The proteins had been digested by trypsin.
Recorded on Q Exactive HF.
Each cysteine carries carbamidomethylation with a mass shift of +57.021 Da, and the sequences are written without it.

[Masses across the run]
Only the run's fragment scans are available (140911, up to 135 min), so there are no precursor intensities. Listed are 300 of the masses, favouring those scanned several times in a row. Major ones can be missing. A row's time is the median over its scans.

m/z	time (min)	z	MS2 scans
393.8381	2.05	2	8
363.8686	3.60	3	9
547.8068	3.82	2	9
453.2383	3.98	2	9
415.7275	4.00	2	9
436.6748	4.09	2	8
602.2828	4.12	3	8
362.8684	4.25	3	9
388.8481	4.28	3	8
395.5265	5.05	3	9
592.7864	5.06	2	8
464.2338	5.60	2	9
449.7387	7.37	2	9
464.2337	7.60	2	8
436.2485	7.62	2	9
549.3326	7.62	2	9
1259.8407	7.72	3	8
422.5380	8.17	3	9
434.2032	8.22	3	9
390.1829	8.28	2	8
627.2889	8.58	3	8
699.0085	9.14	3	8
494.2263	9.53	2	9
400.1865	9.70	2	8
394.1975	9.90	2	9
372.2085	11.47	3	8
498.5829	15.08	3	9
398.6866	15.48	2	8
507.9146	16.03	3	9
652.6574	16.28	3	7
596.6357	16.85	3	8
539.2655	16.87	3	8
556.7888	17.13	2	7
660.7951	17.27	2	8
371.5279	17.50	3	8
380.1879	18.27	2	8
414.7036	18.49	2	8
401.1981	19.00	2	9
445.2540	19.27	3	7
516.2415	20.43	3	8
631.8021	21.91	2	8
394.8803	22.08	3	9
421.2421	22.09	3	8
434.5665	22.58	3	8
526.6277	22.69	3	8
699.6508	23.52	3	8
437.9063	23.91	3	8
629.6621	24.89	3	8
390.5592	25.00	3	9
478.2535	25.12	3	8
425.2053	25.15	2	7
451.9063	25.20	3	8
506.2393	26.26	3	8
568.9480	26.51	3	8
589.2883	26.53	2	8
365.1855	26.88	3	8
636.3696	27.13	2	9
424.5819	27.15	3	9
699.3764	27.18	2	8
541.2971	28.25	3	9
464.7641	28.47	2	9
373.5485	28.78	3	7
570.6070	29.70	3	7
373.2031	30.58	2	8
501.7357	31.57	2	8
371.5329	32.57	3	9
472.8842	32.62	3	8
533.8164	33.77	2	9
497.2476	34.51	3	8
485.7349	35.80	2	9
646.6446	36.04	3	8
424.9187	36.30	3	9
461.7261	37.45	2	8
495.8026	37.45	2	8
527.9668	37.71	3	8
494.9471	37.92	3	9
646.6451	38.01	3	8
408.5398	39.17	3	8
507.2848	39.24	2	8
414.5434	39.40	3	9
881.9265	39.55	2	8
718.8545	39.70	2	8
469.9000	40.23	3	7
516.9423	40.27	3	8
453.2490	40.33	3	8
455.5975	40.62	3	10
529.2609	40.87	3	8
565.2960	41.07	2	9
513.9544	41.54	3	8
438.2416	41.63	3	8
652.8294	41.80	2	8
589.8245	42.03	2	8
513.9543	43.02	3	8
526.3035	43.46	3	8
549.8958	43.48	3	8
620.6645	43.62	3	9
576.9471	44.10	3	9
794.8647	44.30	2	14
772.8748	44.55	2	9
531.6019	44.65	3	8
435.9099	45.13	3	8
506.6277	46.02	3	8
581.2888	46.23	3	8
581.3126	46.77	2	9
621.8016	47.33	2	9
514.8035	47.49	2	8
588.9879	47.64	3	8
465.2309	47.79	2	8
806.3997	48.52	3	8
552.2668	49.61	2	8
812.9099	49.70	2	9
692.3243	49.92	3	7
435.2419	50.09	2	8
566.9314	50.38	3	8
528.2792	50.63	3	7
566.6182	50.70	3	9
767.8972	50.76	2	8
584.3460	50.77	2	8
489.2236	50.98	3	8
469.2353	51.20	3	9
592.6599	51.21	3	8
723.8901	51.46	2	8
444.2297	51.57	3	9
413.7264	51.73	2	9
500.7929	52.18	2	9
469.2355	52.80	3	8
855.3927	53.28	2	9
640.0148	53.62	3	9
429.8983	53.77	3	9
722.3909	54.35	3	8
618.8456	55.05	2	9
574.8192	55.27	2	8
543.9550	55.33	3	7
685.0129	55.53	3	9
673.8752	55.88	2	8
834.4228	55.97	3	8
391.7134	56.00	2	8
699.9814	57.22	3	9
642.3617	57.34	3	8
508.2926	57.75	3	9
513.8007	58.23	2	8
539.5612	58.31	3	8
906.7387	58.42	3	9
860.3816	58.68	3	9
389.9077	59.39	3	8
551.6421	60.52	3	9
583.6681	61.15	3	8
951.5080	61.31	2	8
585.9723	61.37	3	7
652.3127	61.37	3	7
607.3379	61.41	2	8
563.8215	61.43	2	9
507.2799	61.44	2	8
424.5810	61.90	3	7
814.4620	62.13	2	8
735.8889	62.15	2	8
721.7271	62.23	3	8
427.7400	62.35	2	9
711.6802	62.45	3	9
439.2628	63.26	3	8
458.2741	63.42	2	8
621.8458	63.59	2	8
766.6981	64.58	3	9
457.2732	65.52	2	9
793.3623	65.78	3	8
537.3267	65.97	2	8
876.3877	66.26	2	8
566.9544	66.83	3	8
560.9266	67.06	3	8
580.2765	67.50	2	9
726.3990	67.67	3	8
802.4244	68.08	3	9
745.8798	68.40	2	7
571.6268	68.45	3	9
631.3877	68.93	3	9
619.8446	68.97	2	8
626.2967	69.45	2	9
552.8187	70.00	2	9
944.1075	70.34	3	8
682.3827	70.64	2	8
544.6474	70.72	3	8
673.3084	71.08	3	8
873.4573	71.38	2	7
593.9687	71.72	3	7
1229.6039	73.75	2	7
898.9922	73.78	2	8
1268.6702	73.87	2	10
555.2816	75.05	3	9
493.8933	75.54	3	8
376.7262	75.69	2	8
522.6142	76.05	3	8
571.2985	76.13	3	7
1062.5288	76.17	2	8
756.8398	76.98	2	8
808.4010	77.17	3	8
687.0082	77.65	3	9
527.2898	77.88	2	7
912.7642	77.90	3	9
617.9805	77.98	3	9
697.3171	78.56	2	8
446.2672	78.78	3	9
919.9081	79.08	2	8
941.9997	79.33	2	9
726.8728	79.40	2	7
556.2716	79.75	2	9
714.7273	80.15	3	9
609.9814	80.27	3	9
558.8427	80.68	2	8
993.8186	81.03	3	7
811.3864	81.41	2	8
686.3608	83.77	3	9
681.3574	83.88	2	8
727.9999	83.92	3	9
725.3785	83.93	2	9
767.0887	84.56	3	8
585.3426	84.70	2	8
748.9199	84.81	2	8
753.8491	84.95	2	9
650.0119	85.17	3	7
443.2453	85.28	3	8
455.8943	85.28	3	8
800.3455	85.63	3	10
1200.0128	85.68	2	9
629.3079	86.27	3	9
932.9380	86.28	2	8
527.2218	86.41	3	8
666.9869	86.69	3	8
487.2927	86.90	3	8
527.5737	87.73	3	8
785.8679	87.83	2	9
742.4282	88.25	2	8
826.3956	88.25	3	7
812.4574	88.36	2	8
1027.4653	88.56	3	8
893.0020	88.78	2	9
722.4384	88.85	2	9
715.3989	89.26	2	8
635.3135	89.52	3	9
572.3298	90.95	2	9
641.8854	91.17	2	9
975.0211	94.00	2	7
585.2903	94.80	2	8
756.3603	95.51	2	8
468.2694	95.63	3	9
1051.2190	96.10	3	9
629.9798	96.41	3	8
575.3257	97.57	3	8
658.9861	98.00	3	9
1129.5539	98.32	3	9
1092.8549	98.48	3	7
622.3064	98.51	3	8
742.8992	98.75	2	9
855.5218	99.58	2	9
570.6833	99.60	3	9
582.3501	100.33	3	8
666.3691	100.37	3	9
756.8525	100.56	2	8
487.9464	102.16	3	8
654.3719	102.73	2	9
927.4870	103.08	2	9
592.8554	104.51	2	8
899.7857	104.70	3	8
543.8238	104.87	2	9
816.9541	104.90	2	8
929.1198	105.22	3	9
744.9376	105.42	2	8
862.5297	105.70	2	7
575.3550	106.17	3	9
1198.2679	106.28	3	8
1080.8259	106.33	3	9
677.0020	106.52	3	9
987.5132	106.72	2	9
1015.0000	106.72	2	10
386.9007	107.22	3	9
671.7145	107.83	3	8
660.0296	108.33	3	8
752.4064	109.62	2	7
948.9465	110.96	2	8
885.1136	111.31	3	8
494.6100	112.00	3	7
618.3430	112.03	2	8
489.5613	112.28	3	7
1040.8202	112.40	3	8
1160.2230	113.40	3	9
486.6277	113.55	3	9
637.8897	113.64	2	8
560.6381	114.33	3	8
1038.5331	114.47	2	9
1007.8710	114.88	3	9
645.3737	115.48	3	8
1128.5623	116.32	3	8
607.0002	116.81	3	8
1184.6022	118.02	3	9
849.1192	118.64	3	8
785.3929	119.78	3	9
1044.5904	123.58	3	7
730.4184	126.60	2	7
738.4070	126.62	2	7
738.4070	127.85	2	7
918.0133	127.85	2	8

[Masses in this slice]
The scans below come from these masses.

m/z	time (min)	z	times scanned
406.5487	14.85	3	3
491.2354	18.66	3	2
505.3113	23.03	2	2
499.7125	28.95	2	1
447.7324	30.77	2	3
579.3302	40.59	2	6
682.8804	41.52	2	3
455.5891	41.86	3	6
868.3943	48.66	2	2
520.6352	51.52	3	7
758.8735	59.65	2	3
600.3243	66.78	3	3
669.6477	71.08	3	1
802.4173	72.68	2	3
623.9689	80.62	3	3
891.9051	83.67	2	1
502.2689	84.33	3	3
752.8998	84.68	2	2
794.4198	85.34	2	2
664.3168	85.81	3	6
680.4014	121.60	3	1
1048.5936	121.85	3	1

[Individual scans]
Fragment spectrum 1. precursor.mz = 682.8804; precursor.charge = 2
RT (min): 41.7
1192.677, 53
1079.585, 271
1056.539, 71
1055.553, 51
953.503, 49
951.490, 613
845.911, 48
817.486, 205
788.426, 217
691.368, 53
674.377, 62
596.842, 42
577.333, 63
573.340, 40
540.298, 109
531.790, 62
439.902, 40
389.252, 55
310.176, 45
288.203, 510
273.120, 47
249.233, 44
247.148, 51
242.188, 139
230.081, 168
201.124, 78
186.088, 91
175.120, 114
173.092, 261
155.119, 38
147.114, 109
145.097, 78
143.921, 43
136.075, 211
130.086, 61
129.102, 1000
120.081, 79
Ions assigned: 175.120 = y(1); 288.203 = y(2); 573.340 = y(5); 674.377 = y(6); 788.426 = y(7); 951.490 = y(8); 1079.585 = y(9); 540.298 = y(9)^2+; 1192.677 = y(10); 596.842 = y(10)^2+; 173.092 = b(2); 577.333 = b(5); 691.368 = b(6); 531.790 = y(9)-NH3^2+; 145.097 = a(2); 242.188 = int. IK; 273.120 = int. NTG; 136.075 = imm. Y
Best hit: TAIKYNTGIDLR (0.99)

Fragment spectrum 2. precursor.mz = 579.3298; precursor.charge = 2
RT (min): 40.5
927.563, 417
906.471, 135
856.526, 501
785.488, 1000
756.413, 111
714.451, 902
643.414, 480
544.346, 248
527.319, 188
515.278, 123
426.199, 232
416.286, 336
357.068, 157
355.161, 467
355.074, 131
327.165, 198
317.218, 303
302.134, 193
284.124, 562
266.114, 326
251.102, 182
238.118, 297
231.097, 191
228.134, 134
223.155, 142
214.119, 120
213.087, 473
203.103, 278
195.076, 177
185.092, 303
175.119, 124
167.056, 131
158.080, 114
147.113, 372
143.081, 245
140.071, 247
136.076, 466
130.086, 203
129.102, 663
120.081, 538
Ions assigned: 147.113 = y(1); 317.218 = y(3); 416.286 = y(4); 544.346 = y(5); 643.414 = y(6); 714.451 = y(7); 785.488 = y(8); 856.526 = y(9); 927.563 = y(10); 231.097 = b(2); 302.134 = b(3); 129.102 = y(1)-H2O; 130.086 = y(1)-NH3; 527.319 = y(5)-NH3; 213.087 = b(2)-H2O; 284.124 = b(3)-H2O; 355.161 = b(4)-H2O; 426.199 = b(5)-H2O; 203.103 = a(2); 143.081 = int. AA; 214.119 = int. AAA; 228.134 = int. VQ
Best hit: ETAAAAVQVGLK (0.99)

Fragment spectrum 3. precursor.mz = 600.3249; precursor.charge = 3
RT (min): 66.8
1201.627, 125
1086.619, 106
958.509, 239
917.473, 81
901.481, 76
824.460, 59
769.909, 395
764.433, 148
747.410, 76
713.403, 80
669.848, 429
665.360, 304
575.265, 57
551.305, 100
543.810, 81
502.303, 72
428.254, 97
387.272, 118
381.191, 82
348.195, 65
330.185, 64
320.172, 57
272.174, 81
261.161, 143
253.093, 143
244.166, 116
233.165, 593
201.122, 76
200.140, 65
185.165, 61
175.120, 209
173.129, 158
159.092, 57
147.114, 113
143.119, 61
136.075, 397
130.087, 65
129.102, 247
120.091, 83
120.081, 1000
Ions assigned: 175.120 = y(1); 387.272 = y(3); 502.303 = y(4); 665.360 = y(5); 764.433 = y(6); 901.481 = y(7); 958.509 = y(8); 1086.619 = y(9); 543.810 = y(9)^2+; 1201.627 = y(10); 669.848 = y(11)^2+; 769.909 = y(13)^2+; 551.305 = y(14)^3+; 261.161 = b(2); 348.195 = b(3); 747.410 = y(6)-NH3; 330.185 = b(3)-H2O; 233.165 = a(2); 173.129 = int. IS-CO; 201.122 = int. IS; 253.093 = int. HD; 381.191 = int. HDK; 120.081 = imm. F; 136.075 = imm. Y
Best hit: FISIHDKGHVYDVIR (0.99)

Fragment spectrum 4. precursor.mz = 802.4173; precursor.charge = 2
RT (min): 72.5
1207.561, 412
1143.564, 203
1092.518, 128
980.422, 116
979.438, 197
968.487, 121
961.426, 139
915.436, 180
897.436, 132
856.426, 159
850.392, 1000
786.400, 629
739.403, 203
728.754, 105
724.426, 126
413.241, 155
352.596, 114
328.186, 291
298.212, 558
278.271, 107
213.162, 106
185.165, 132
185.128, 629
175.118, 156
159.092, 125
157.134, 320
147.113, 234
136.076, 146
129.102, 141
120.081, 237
Ions assigned: 147.113 = y(1); 850.392 = y(8); 979.438 = y(9); 1092.518 = y(10); 1207.561 = y(11); 185.128 = b(2); 298.212 = b(3); 129.102 = y(1)-H2O; 961.426 = y(9)-H2O; 157.134 = a(2); 328.186 = int. LVD
Best hit: AILVDLEP[Oxidation]GTMDSVK (0.50); AILVDLEPGTM[Oxidation]DSVK (0.45)

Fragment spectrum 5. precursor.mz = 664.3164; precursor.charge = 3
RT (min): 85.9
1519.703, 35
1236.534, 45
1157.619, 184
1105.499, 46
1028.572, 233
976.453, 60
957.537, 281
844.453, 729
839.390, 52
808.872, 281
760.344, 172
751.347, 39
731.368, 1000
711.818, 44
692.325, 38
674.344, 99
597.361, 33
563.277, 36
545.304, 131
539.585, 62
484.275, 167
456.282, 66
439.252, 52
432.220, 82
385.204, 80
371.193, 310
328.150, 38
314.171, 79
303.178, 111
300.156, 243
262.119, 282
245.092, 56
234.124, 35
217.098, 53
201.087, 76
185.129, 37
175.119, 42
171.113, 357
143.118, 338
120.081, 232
Ions assigned: 563.277 = y(5); 692.325 = y(6); 839.390 = y(7); 976.453 = y(8); 1105.499 = y(9); 1236.534 = y(10); 711.818 = y(12)^2+; 1519.703 = y(13); 760.344 = y(13)^2+; 808.872 = y(14)^2+; 539.585 = y(14)^3+; 262.119 = b(2); 751.347 = y(13)-H2O^2+; 245.092 = b(2)-NH3; 234.124 = a(2); 120.081 = imm. F
Best hit: FNLPPSVMEHFETATRD (0.99)

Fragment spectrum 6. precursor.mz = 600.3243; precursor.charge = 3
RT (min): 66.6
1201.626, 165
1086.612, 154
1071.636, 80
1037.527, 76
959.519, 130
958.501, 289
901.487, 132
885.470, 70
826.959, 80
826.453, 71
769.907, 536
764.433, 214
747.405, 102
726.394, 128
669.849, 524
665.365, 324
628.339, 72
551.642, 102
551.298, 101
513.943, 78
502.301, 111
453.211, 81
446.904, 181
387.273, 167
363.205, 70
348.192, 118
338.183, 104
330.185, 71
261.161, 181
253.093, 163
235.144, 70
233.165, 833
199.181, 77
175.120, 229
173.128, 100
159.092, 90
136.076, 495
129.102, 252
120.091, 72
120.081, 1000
Same precursor as scan 3 and at about the same time. The peaks in common include that scan's y(5), y(6), y(7), y(8), y(9), y(10), y(11)^2+ and y(13)^2+.
Ions assigned: 175.120 = y(1); 387.273 = y(3); 502.301 = y(4); 665.365 = y(5); 764.433 = y(6); 901.487 = y(7); 958.501 = y(8); 1086.612 = y(9); 1201.626 = y(10); 669.849 = y(11)^2+; 726.394 = y(12)^2+; 769.907 = y(13)^2+; 826.453 = y(14)^2+; 261.161 = b(2); 348.192 = b(3); 747.405 = y(6)-NH3; 330.185 = b(3)-H2O; 233.165 = a(2); 253.093 = int. HD; 338.183 = int. SIH; 453.211 = int. SIHD; 120.081 = imm. F; 136.076 = imm. Y; 826.959 = y(14)^2+ isotope
Best hit: FISIHDKGHVYDVIR (0.99)

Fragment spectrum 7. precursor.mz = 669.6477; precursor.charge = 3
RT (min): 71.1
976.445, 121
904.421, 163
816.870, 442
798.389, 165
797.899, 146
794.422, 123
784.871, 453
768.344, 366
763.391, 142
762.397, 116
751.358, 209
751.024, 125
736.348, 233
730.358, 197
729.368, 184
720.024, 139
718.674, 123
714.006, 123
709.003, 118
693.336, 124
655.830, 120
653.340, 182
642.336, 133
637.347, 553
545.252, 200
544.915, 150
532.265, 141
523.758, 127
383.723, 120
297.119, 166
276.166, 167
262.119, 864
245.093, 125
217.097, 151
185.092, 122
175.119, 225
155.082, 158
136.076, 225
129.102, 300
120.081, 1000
Compared with scan 5, the neutral mass is about 15.99 Da heavier. Shared peaks include scan 5's b(2) and y(8). Moved by the same mass, divided by the ion's charge: that scan's y(13)^2+ to 768.344, y(14)^2+ to 816.870, y(14)^3+ to 544.915.
Ions assigned: 976.445 = y(8); 768.344 = y(13)^2+; 816.870 = y(14)^2+; 544.915 = y(14)^3+; 262.119 = b(2); 736.348 = y(13)-CH4SO^2+; 784.871 = y(14)-CH4SO^2+; 245.093 = b(2)-NH3; 120.081 = imm. F; 545.252 = y(14)^3+ isotope
Best hit: FNLPPSVM[Oxidation]EHFETATRD (0.85); other (0.15)

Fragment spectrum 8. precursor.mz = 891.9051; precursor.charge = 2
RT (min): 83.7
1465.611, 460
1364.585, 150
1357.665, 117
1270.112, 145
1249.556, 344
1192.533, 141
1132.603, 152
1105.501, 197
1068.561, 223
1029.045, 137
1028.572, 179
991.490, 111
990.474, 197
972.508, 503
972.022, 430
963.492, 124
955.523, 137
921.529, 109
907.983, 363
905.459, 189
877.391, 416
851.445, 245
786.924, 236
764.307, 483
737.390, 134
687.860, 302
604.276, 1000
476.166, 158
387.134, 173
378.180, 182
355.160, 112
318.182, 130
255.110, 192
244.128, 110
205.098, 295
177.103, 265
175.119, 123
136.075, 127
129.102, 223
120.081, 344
Ions assigned: 378.180 = y(3); 604.276 = y(5); 764.307 = y(6); 877.391 = y(7); 990.474 = y(8); 1105.501 = y(9); 1192.533 = y(10); 1249.556 = y(11); 1364.585 = y(12); 205.098 = b(2); 318.182 = b(3); 129.102 = y(1)-H2O; 177.103 = a(2); 387.134 = int. CPE; 120.081 = imm. F
Best hit: GFITDGSDILCPECAK (0.99)

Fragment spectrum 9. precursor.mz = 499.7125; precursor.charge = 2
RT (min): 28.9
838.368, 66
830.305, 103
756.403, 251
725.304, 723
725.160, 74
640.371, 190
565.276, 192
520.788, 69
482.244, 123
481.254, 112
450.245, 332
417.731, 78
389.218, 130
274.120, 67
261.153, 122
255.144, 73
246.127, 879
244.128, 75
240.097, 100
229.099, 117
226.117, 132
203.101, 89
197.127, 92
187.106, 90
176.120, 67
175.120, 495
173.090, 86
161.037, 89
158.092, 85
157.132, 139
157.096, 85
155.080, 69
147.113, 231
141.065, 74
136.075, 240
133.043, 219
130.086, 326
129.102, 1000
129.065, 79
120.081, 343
Ions assigned: 175.120 = y(1); 450.245 = y(4); 565.276 = y(5); 725.304 = y(6); 274.120 = b(2); 158.092 = y(1)-NH3; 133.043 = a(1); 246.127 = a(2); 129.065 = int. AG; 120.081 = imm. F
Best hit: CICDAGFR (0.80); other (0.20)

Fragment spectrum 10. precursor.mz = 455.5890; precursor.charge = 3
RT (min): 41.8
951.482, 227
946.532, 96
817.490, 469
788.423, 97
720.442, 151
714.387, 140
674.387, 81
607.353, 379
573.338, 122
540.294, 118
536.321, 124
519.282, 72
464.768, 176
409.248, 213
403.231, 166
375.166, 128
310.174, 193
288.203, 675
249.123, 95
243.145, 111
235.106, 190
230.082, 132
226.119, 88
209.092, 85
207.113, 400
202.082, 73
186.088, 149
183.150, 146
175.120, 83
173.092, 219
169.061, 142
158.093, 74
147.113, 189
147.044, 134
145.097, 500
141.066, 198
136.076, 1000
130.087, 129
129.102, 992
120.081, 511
The same neutral mass as scan 1, in a different charge state and at about the same time. The peaks in common include scan 1's b(2), y(1), y(2), y(5), y(6), y(7), y(8) and y(9)^2+.
Ions assigned: 175.120 = y(1); 288.203 = y(2); 403.231 = y(3); 573.338 = y(5); 674.387 = y(6); 788.423 = y(7); 951.482 = y(8); 540.294 = y(9)^2+; 173.092 = b(2); 158.093 = y(1)-NH3; 145.097 = a(2); 136.076 = imm. Y
Best hit: TAIKYNTGIDLR (0.99)
Likely also present: ANSFEPIAFNKK, charge 3, m/z 455.91; its peaks: 147.113 = y(1); 186.088 = b(2); 536.321 = y(4); 607.353 = y(5); 720.442 = y(6); 817.490 = y(7); 946.532 = y(8)

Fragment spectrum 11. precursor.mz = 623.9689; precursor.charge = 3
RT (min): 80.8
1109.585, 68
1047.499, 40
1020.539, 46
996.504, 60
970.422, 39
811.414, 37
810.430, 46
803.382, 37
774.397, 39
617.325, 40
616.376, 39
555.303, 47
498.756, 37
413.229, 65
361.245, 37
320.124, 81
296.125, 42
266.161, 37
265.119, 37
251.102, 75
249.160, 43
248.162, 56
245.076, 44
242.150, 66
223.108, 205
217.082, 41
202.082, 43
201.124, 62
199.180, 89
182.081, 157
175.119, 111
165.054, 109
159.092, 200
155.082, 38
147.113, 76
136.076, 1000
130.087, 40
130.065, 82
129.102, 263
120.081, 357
Ions assigned: 182.081 = y(1); 296.125 = y(2); 266.161 = b(2); 413.229 = b(3); 810.430 = b(7); 996.504 = b(8); 498.756 = b(8)^2+; 1109.585 = b(9); 555.303 = b(9)^2+; 202.082 = int. SN; 223.108 = int. SY-CO; 242.150 = int. LQ; 251.102 = int. SY; 120.081 = imm. F; 136.076 = imm. Y; 159.092 = imm. W
Best hit: KHFPSVNWLQSYSNY (0.99)

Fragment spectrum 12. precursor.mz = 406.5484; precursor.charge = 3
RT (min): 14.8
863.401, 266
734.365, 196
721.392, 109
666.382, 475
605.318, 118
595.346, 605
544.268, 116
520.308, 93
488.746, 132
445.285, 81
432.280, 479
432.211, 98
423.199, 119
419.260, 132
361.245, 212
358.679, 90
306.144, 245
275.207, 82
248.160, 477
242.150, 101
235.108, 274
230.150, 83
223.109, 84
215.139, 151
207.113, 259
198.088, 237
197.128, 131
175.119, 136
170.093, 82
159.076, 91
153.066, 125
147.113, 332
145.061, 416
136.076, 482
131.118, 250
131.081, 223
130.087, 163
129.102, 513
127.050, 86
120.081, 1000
Ions assigned: 175.119 = y(1); 445.285 = y(4); 605.318 = y(5); 734.365 = y(6); 863.401 = y(7); 432.211 = y(7)^2+; 488.746 = y(8)^2+; 242.150 = b(2); 358.679 = y(6)-H2O^2+; 423.199 = y(7)-H2O^2+; 544.268 = y(9)-NH3^2+
Best hit: LQIEECAAKR (0.99)

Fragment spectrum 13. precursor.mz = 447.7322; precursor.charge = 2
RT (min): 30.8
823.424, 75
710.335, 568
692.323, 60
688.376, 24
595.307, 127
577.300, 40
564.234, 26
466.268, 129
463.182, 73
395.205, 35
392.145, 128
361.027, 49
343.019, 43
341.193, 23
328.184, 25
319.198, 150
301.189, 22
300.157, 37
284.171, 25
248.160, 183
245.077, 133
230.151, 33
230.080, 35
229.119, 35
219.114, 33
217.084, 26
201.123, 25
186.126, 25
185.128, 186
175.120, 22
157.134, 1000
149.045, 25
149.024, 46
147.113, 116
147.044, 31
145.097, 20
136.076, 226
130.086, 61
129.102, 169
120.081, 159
Ions assigned: 147.113 = y(1); 248.160 = y(2); 319.198 = y(3); 466.268 = y(4); 595.307 = y(5); 710.335 = y(6); 823.424 = y(7); 185.128 = b(2); 300.157 = b(3); 129.102 = y(1)-H2O; 130.086 = y(1)-NH3; 230.151 = y(2)-H2O; 301.189 = y(3)-H2O; 577.300 = y(5)-H2O; 692.323 = y(6)-H2O; 157.134 = a(2); 201.123 = int. LD-CO; 217.084 = int. DE-CO; 219.114 = int. FA; 229.119 = int. LD; 245.077 = int. DE; 392.145 = int. DEF; 463.182 = int. DEFA; 120.081 = imm. F
Best hit: ALDEFATK (0.99)

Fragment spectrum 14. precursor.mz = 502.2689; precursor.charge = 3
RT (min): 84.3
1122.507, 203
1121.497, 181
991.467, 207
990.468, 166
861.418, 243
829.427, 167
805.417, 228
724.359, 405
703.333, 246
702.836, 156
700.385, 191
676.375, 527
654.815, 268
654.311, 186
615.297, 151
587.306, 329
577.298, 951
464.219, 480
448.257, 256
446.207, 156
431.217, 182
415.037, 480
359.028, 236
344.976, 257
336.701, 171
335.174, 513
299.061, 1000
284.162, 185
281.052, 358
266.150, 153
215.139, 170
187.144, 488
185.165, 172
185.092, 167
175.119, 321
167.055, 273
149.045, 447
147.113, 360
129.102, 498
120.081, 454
Ions assigned: 147.113 = y(1); 335.174 = y(3); 464.219 = y(4); 577.298 = y(5); 676.375 = y(6); 805.417 = y(7); 215.139 = b(2); 587.306 = b(5); 700.385 = b(6); 829.427 = b(7); 129.102 = y(1)-H2O; 446.207 = y(4)-H2O; 187.144 = a(2)
Best hit: TLKDELEVIEGMK (0.99)

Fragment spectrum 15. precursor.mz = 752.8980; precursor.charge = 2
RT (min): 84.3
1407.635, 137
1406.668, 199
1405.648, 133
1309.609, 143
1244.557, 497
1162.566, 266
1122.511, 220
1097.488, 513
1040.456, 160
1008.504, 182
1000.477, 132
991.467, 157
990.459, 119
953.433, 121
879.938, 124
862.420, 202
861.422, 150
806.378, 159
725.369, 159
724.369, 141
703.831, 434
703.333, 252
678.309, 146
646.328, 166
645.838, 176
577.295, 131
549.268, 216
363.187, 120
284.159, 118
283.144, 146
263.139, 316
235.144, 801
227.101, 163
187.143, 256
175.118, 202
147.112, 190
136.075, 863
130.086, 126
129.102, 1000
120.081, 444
Ions assigned: 147.112 = y(1); 577.295 = y(5); 1162.566 = y(10); 645.838 = y(11)^2+; 129.102 = y(1)-H2O; 130.086 = y(1)-NH3; 187.143 = a(2)
Best hit: TLKDELEVIEGMK (0.90)

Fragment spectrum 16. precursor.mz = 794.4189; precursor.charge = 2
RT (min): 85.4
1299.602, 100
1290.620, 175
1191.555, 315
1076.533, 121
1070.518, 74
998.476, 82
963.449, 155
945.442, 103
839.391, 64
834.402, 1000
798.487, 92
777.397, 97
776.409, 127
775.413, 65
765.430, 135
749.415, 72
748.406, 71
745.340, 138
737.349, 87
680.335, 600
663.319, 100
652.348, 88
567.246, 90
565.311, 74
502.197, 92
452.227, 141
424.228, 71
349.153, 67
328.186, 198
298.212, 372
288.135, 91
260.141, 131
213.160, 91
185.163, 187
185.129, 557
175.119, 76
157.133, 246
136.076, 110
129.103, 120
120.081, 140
Ions assigned: 680.335 = y(6); 737.349 = y(7); 834.402 = y(8); 963.449 = y(9); 1076.533 = y(10); 1191.555 = y(11); 1290.620 = y(12); 185.129 = b(2); 298.212 = b(3); 129.103 = y(1)-H2O; 945.442 = y(9)-H2O; 157.133 = a(2); 185.163 = int. LV-CO; 213.160 = int. LV; 328.186 = int. LVD; 502.197 = int. PGTMD
Best hit: AILVDLEPGTMDSVK (0.99)

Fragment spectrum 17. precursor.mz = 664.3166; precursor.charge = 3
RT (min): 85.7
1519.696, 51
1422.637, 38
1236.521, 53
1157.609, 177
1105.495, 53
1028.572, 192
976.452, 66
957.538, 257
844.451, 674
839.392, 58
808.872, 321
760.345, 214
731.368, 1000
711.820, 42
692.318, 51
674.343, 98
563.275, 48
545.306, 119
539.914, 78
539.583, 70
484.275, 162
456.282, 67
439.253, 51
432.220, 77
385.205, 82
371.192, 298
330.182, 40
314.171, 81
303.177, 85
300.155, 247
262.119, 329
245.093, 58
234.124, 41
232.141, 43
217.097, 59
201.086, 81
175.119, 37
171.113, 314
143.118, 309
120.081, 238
The same precursor as scan 5 and at about the same time. Recurring here: that scan's y(8), y(9), y(10), y(12)^2+, y(13), y(13)^2+, y(14)^2+ and y(14)^3+.
Ions assigned: 563.275 = y(5); 692.318 = y(6); 839.392 = y(7); 976.452 = y(8); 1105.495 = y(9); 1236.521 = y(10); 1422.637 = y(12); 711.820 = y(12)^2+; 1519.696 = y(13); 760.345 = y(13)^2+; 808.872 = y(14)^2+; 539.583 = y(14)^3+; 262.119 = b(2); 245.093 = b(2)-NH3; 234.124 = a(2); 120.081 = imm. F; 539.914 = y(14)^3+ isotope
Best hit: FNLPPSVMEHFETATRD (0.99)

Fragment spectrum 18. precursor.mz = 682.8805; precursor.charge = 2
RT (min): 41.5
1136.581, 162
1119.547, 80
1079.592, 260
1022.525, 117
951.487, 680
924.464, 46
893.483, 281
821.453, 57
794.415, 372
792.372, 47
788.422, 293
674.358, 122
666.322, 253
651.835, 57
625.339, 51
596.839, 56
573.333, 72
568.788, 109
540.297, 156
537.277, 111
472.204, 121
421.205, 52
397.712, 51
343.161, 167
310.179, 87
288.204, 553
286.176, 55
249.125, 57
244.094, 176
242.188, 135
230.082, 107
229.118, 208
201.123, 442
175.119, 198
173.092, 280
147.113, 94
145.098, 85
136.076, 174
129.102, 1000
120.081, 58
The same precursor as scan 1 and at about the same time. Recurring here: that scan's y(1), y(2), y(5), y(7), y(8), y(9), y(9)^2+ and y(10)^2+.
Ions assigned: 175.119 = y(1); 288.204 = y(2); 573.333 = y(5); 788.422 = y(7); 951.487 = y(8); 1079.592 = y(9); 540.297 = y(9)^2+; 596.839 = y(10)^2+; 173.092 = b(2); 286.176 = b(3); 145.098 = a(2); 674.358 = precursor-NH3^2+; 136.076 = imm. Y
Best hit: TAIKYNTGIDLR (0.99)
Likely also present: NLDEVKENFTR, charge 2, m/z 682.84; its peaks: 343.161 = b(3); 472.204 = b(4); 537.277 = y(4); 666.322 = y(5); 794.415 = y(6); 893.483 = y(7); 1022.525 = y(8)

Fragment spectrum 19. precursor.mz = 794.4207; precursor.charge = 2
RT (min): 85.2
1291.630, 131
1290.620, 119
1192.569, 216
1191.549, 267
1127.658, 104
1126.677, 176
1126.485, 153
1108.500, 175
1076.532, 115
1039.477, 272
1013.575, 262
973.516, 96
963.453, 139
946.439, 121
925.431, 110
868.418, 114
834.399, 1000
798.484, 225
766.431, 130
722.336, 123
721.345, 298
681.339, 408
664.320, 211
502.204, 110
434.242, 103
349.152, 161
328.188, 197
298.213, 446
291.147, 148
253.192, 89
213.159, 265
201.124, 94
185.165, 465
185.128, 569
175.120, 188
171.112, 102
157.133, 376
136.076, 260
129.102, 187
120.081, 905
The same precursor as scan 16 and at about the same time. Recurring here: scan 16's b(2), b(3), y(8), y(9), y(10), y(11) and y(12).
Ions assigned: 834.399 = y(8); 963.453 = y(9); 1076.532 = y(10); 1191.549 = y(11); 1290.620 = y(12); 185.128 = b(2); 298.213 = b(3); 129.102 = y(1)-H2O; 157.133 = a(2); 328.188 = int. LVD; 1291.630 = y(12) isotope
Best hit: AILVDLEPGTMDSVK (0.90)

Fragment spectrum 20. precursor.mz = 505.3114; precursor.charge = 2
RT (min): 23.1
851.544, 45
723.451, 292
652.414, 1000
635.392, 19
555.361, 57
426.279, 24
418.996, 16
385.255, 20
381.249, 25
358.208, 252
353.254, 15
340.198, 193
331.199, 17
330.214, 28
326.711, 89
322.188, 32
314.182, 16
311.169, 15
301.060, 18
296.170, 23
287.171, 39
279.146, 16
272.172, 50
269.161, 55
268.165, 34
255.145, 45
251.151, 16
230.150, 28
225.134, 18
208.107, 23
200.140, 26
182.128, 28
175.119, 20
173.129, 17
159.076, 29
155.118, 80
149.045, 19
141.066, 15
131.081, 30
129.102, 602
Ions assigned: 175.119 = y(1); 272.172 = y(2); 385.255 = y(3); 555.361 = y(5); 652.414 = y(6); 326.711 = y(6)^2+; 723.451 = y(7); 851.544 = y(8); 426.279 = y(8)^2+; 159.076 = b(2); 287.171 = b(3); 358.208 = b(4); 255.145 = y(2)-NH3; 635.392 = y(6)-NH3; 141.066 = b(2)-H2O; 269.161 = b(3)-H2O; 340.198 = b(4)-H2O; 131.081 = a(2); 330.214 = a(4); 200.140 = int. KA; 230.150 = int. TK; 268.165 = int. PGI; 381.249 = int. PGII
Best hit: GTKAPGIIPR (0.99)

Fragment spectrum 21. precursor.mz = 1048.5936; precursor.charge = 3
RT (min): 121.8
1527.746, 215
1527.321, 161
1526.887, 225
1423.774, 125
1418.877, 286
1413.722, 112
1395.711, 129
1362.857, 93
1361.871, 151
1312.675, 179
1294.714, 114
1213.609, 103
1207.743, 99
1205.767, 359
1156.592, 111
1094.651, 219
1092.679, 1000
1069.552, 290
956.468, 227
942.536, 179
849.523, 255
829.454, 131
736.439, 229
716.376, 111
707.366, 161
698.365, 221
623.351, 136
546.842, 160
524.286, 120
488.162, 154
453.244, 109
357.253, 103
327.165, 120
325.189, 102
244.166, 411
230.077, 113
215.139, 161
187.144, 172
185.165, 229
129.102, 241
Ions assigned: 244.166 = y(2); 357.253 = y(3); 1092.679 = y(10); 546.842 = y(10)^2+; 1205.767 = y(11); 1418.877 = y(14); 1094.651 = y(22)^2+; 230.077 = b(2); 488.162 = b(4); 956.468 = b(8); 1069.552 = b(9); 1156.592 = b(10); 1213.609 = b(11); 1312.675 = b(12); 1413.722 = b(13); 707.366 = b(13)^2+; 129.102 = y(1)-H2O; 1395.711 = b(13)-H2O; 698.365 = b(13)-H2O^2+; 187.144 = int. TI-CO; 215.139 = int. TI; 325.189 = int. LPN; 453.244 = int. PNIQ; 524.286 = int. PNIQA; 623.351 = int. PNIQAV
Best hit: NDEELNKLLSGVTIAQGGVLPNIQAVLLPK (0.90)

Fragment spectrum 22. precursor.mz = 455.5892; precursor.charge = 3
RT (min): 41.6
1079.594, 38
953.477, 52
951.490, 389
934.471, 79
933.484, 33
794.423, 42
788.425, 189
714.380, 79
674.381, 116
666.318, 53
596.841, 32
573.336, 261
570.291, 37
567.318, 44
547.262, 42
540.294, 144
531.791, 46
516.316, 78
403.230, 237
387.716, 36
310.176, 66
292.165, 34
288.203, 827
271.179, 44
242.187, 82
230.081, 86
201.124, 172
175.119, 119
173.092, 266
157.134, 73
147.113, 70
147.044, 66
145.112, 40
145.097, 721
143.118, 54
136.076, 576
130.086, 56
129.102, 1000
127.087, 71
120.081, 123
Same neutral mass as scan 1, in a different charge state and at about the same time. Recurring here: scan 1's y(2), y(5), y(6), y(7), y(8), y(9), y(9)^2+ and y(10)^2+.
Ions assigned: 175.119 = y(1); 288.203 = y(2); 403.230 = y(3); 516.316 = y(4); 573.336 = y(5); 674.381 = y(6); 788.425 = y(7); 951.490 = y(8); 1079.594 = y(9); 540.294 = y(9)^2+; 596.841 = y(10)^2+; 173.092 = b(2); 271.179 = y(2)-NH3; 933.484 = y(8)-H2O; 934.471 = y(8)-NH3; 145.097 = a(2); 242.187 = int. IK; 292.165 = int. KY; 136.076 = imm. Y
Best hit: TAIKYNTGIDLR (0.99)

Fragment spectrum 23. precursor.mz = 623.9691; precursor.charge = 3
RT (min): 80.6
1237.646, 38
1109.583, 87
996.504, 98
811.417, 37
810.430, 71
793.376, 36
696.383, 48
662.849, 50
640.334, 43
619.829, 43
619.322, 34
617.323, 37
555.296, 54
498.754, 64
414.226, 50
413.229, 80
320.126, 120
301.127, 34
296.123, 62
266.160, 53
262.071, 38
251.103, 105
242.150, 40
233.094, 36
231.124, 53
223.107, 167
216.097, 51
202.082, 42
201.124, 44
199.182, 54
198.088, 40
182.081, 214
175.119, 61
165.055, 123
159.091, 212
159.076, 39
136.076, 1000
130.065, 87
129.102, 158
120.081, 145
Same precursor as scan 11 and at about the same time. Shared peaks include scan 11's b(3), b(7), b(8), b(8)^2+, b(9), b(9)^2+, y(1) and y(2).
Ions assigned: 182.081 = y(1); 296.123 = y(2); 266.160 = b(2); 413.229 = b(3); 696.383 = b(6); 810.430 = b(7); 996.504 = b(8); 498.754 = b(8)^2+; 1109.583 = b(9); 555.296 = b(9)^2+; 1237.646 = b(10); 619.322 = b(10)^2+; 662.849 = b(11)^2+; 198.088 = int. QS-H2O; 202.082 = int. SN; 216.097 = int. QS; 223.107 = int. SY-CO; 233.094 = int. SY-H2O; 242.150 = int. LQ; 251.103 = int. SY; 301.127 = int. NW; 120.081 = imm. F; 136.076 = imm. Y; 159.091 = imm. W; 619.829 = b(10)^2+ isotope
Best hit: KHFPSVNWLQSYSNY (0.99)

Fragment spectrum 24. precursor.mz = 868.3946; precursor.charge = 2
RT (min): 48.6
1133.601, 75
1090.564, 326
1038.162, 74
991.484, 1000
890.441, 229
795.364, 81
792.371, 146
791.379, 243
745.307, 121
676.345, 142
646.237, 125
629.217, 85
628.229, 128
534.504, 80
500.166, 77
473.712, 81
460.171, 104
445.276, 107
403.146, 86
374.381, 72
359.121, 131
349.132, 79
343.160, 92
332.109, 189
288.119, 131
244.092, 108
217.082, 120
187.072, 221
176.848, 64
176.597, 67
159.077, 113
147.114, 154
Ions assigned: 147.114 = y(1); 445.276 = y(4); 676.345 = y(6); 791.379 = y(7); 890.441 = y(8); 991.484 = y(9); 1090.564 = y(10); 187.072 = b(2); 288.119 = b(3); 403.146 = b(4); 646.237 = b(6); 745.307 = b(7); 500.166 = b(5)-H2O; 628.229 = b(6)-H2O; 629.217 = b(6)-NH3; 159.077 = a(2); 217.082 = int. TD; 244.092 = int. DQ; 332.109 = int. TDD; 343.160 = int. DQV; 359.121 = int. DDQ; 460.171 = int. TDDQ
Best hit: DATDDQVTVDCANAIK (0.99)

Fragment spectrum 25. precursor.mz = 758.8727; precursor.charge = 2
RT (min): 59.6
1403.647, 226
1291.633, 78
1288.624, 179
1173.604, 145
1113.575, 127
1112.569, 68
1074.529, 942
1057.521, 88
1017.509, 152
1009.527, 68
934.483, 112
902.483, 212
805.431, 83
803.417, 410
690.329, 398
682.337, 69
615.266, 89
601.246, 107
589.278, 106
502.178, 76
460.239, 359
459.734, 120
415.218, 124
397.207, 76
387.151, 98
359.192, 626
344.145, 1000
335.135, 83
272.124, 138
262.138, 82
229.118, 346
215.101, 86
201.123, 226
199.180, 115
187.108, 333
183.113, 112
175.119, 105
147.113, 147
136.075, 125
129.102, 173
Ions assigned: 147.113 = y(1); 262.138 = y(2); 359.192 = y(3); 460.239 = y(4); 690.329 = y(6); 803.417 = y(7); 902.483 = y(8); 1017.509 = y(9); 1074.529 = y(10); 1173.604 = y(11); 1288.624 = y(12); 1403.647 = y(13); 229.118 = b(2); 344.145 = b(3); 615.266 = b(6); 129.102 = y(1)-H2O; 201.123 = a(2); 187.108 = int. DV-CO; 215.101 = int. DV; 272.124 = int. DVG; 387.151 = int. DDVG; 415.218 = int. DVLS
Best hit: IDDVGDVLSE[Methyl]TPDK (0.75); other (0.25)

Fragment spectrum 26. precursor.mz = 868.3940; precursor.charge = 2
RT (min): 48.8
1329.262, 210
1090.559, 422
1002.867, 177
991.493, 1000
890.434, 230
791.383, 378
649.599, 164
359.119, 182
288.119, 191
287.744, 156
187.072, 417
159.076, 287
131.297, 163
Same precursor as scan 24 and at about the same time. The peaks in common include that scan's b(2), b(3), y(7), y(8), y(9) and y(10).
Ions assigned: 791.383 = y(7); 890.434 = y(8); 991.493 = y(9); 1090.559 = y(10); 187.072 = b(2); 288.119 = b(3); 159.076 = a(2); 359.119 = int. DDQ
Best hit: DATDDQVTVDCANAIK (0.90)

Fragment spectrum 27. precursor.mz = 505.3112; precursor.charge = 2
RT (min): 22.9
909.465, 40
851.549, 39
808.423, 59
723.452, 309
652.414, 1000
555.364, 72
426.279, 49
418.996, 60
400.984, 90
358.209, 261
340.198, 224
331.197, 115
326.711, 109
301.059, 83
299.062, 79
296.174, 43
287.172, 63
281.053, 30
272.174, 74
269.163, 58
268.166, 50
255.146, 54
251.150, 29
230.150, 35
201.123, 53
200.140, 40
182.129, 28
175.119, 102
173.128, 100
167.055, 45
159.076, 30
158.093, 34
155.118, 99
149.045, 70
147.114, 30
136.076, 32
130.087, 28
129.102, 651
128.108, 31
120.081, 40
Same precursor as scan 20 and at about the same time. Shared peaks include that scan's y(1), y(2), y(5), y(6), y(6)^2+, y(7), y(8) and y(8)^2+.
Ions assigned: 175.119 = y(1); 272.174 = y(2); 555.364 = y(5); 652.414 = y(6); 326.711 = y(6)^2+; 723.452 = y(7); 851.549 = y(8); 426.279 = y(8)^2+; 159.076 = b(2); 287.172 = b(3); 358.209 = b(4); 158.093 = y(1)-NH3; 255.146 = y(2)-NH3; 269.163 = b(3)-H2O; 340.198 = b(4)-H2O; 200.140 = int. KA; 230.150 = int. TK; 268.166 = int. PGI
Best hit: GTKAPGIIPR (0.99)

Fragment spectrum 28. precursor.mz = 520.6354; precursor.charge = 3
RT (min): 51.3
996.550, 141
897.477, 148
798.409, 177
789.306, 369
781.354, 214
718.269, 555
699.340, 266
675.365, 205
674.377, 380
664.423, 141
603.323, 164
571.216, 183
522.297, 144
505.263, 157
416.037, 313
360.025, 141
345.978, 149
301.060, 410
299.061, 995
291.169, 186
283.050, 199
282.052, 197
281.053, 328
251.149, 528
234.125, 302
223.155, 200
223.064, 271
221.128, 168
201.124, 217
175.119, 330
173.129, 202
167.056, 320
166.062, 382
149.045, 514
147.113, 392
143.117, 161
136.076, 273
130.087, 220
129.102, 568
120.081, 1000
Ions assigned: 147.113 = y(1); 291.169 = y(3); 505.263 = y(5); 699.340 = y(7); 798.409 = y(8); 897.477 = y(9); 996.550 = y(10); 251.149 = b(2); 129.102 = y(1)-H2O; 130.087 = y(1)-NH3; 223.155 = a(2)
Best hit: IHISIVVVGHVDSGK (0.99)

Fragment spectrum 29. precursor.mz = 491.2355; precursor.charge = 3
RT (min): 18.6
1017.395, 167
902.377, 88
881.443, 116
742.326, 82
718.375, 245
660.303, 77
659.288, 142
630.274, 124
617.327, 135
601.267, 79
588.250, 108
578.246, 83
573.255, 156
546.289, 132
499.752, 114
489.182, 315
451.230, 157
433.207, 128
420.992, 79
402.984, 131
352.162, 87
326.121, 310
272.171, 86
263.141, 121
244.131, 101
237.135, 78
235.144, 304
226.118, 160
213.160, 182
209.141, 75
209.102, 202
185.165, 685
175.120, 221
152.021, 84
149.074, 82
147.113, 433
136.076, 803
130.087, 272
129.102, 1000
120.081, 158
Ions assigned: nothing assigned
Best hit: none found

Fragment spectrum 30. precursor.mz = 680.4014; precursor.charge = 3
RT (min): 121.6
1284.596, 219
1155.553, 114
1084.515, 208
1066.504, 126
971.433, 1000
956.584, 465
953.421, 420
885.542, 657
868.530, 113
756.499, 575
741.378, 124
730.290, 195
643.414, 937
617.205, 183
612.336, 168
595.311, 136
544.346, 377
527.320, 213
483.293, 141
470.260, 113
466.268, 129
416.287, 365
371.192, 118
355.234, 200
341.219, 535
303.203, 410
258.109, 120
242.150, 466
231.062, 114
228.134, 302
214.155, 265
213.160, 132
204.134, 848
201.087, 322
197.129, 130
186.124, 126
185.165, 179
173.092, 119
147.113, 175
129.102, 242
Ions assigned: 147.113 = y(1); 868.530 = y(10); 213.160 = b(2); 341.219 = b(3); 129.102 = y(1)-H2O; 185.165 = a(2)
Best hit: LVQIEYALAAVAAGAPAVAIK (0.60); other (0.40)

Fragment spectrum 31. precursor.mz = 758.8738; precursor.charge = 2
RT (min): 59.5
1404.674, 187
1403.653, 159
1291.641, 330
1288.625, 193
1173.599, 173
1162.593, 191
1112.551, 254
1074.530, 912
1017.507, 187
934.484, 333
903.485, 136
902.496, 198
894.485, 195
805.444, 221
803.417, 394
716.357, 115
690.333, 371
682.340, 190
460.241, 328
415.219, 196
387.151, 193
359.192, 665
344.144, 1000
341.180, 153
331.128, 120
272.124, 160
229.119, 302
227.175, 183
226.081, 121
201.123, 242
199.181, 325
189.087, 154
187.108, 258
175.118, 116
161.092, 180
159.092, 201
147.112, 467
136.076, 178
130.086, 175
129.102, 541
Ions assigned: 147.112 = y(1); 359.192 = y(3); 460.241 = y(4); 690.333 = y(6); 803.417 = y(7); 1017.507 = y(9); 1074.530 = y(10); 1173.599 = y(11); 1288.625 = y(12); 1403.653 = y(13); 229.119 = b(2); 344.144 = b(3); 129.102 = y(1)-H2O; 130.086 = y(1)-NH3; 341.180 = y(3)-H2O; 201.123 = a(2); 272.124 = int. DVG; 387.151 = int. DDVG; 415.219 = int. DVLS
Best hit: IDDVGDVLSE[Methyl]TPDK (0.90)

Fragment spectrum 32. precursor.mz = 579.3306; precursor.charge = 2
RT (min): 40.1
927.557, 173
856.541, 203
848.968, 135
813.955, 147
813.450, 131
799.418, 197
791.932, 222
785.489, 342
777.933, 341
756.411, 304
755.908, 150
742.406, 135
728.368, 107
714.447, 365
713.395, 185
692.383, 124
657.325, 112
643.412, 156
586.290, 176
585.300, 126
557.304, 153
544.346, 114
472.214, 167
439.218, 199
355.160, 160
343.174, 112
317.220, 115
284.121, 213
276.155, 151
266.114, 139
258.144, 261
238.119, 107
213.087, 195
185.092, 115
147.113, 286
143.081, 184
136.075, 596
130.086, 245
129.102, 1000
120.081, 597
Same precursor as scan 2 and at about the same time. Shared peaks include scan 2's y(1), y(3), y(5), y(6), y(7), y(8), y(9) and y(10).
Ions assigned: 147.113 = y(1); 317.220 = y(3); 544.346 = y(5); 643.412 = y(6); 714.447 = y(7); 785.489 = y(8); 856.541 = y(9); 927.557 = y(10); 129.102 = y(1)-H2O; 130.086 = y(1)-NH3; 213.087 = b(2)-H2O; 284.121 = b(3)-H2O; 355.160 = b(4)-H2O
Best hit: ETAAAAVQVGLK (0.99)

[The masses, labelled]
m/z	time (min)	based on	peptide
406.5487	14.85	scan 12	LQIEECAAKR
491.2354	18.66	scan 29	no label
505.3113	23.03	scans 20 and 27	GTKAPGIIPR
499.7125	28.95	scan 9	CICDAGFR (uncertain)
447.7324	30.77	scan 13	ALDEFATK
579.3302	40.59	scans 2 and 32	ETAAAAVQVGLK
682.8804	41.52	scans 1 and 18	TAIKYNTGIDLR
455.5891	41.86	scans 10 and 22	TAIKYNTGIDLR
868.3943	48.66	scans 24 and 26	DATDDQVTVDCANAIK
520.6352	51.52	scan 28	IHISIVVVGHVDSGK
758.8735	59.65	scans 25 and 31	IDDVGDVLSE[Methyl]TPDK
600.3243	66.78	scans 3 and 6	FISIHDKGHVYDVIR
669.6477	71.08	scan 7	FNLPPSVM[Oxidation]EHFETATRD
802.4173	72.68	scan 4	AILVDLEP[Oxidation]GTMDSVK (site uncertain)
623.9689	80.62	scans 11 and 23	KHFPSVNWLQSYSNY
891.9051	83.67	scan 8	GFITDGSDILCPECAK
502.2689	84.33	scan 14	TLKDELEVIEGMK
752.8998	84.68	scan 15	TLKDELEVIEGMK
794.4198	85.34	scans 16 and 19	AILVDLEPGTMDSVK
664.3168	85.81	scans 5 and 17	FNLPPSVMEHFETATRD
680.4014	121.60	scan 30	LVQIEYALAAVAAGAPAVAIK (uncertain)
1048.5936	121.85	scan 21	NDEELNKLLSGVTIAQGGVLPNIQAVLLPK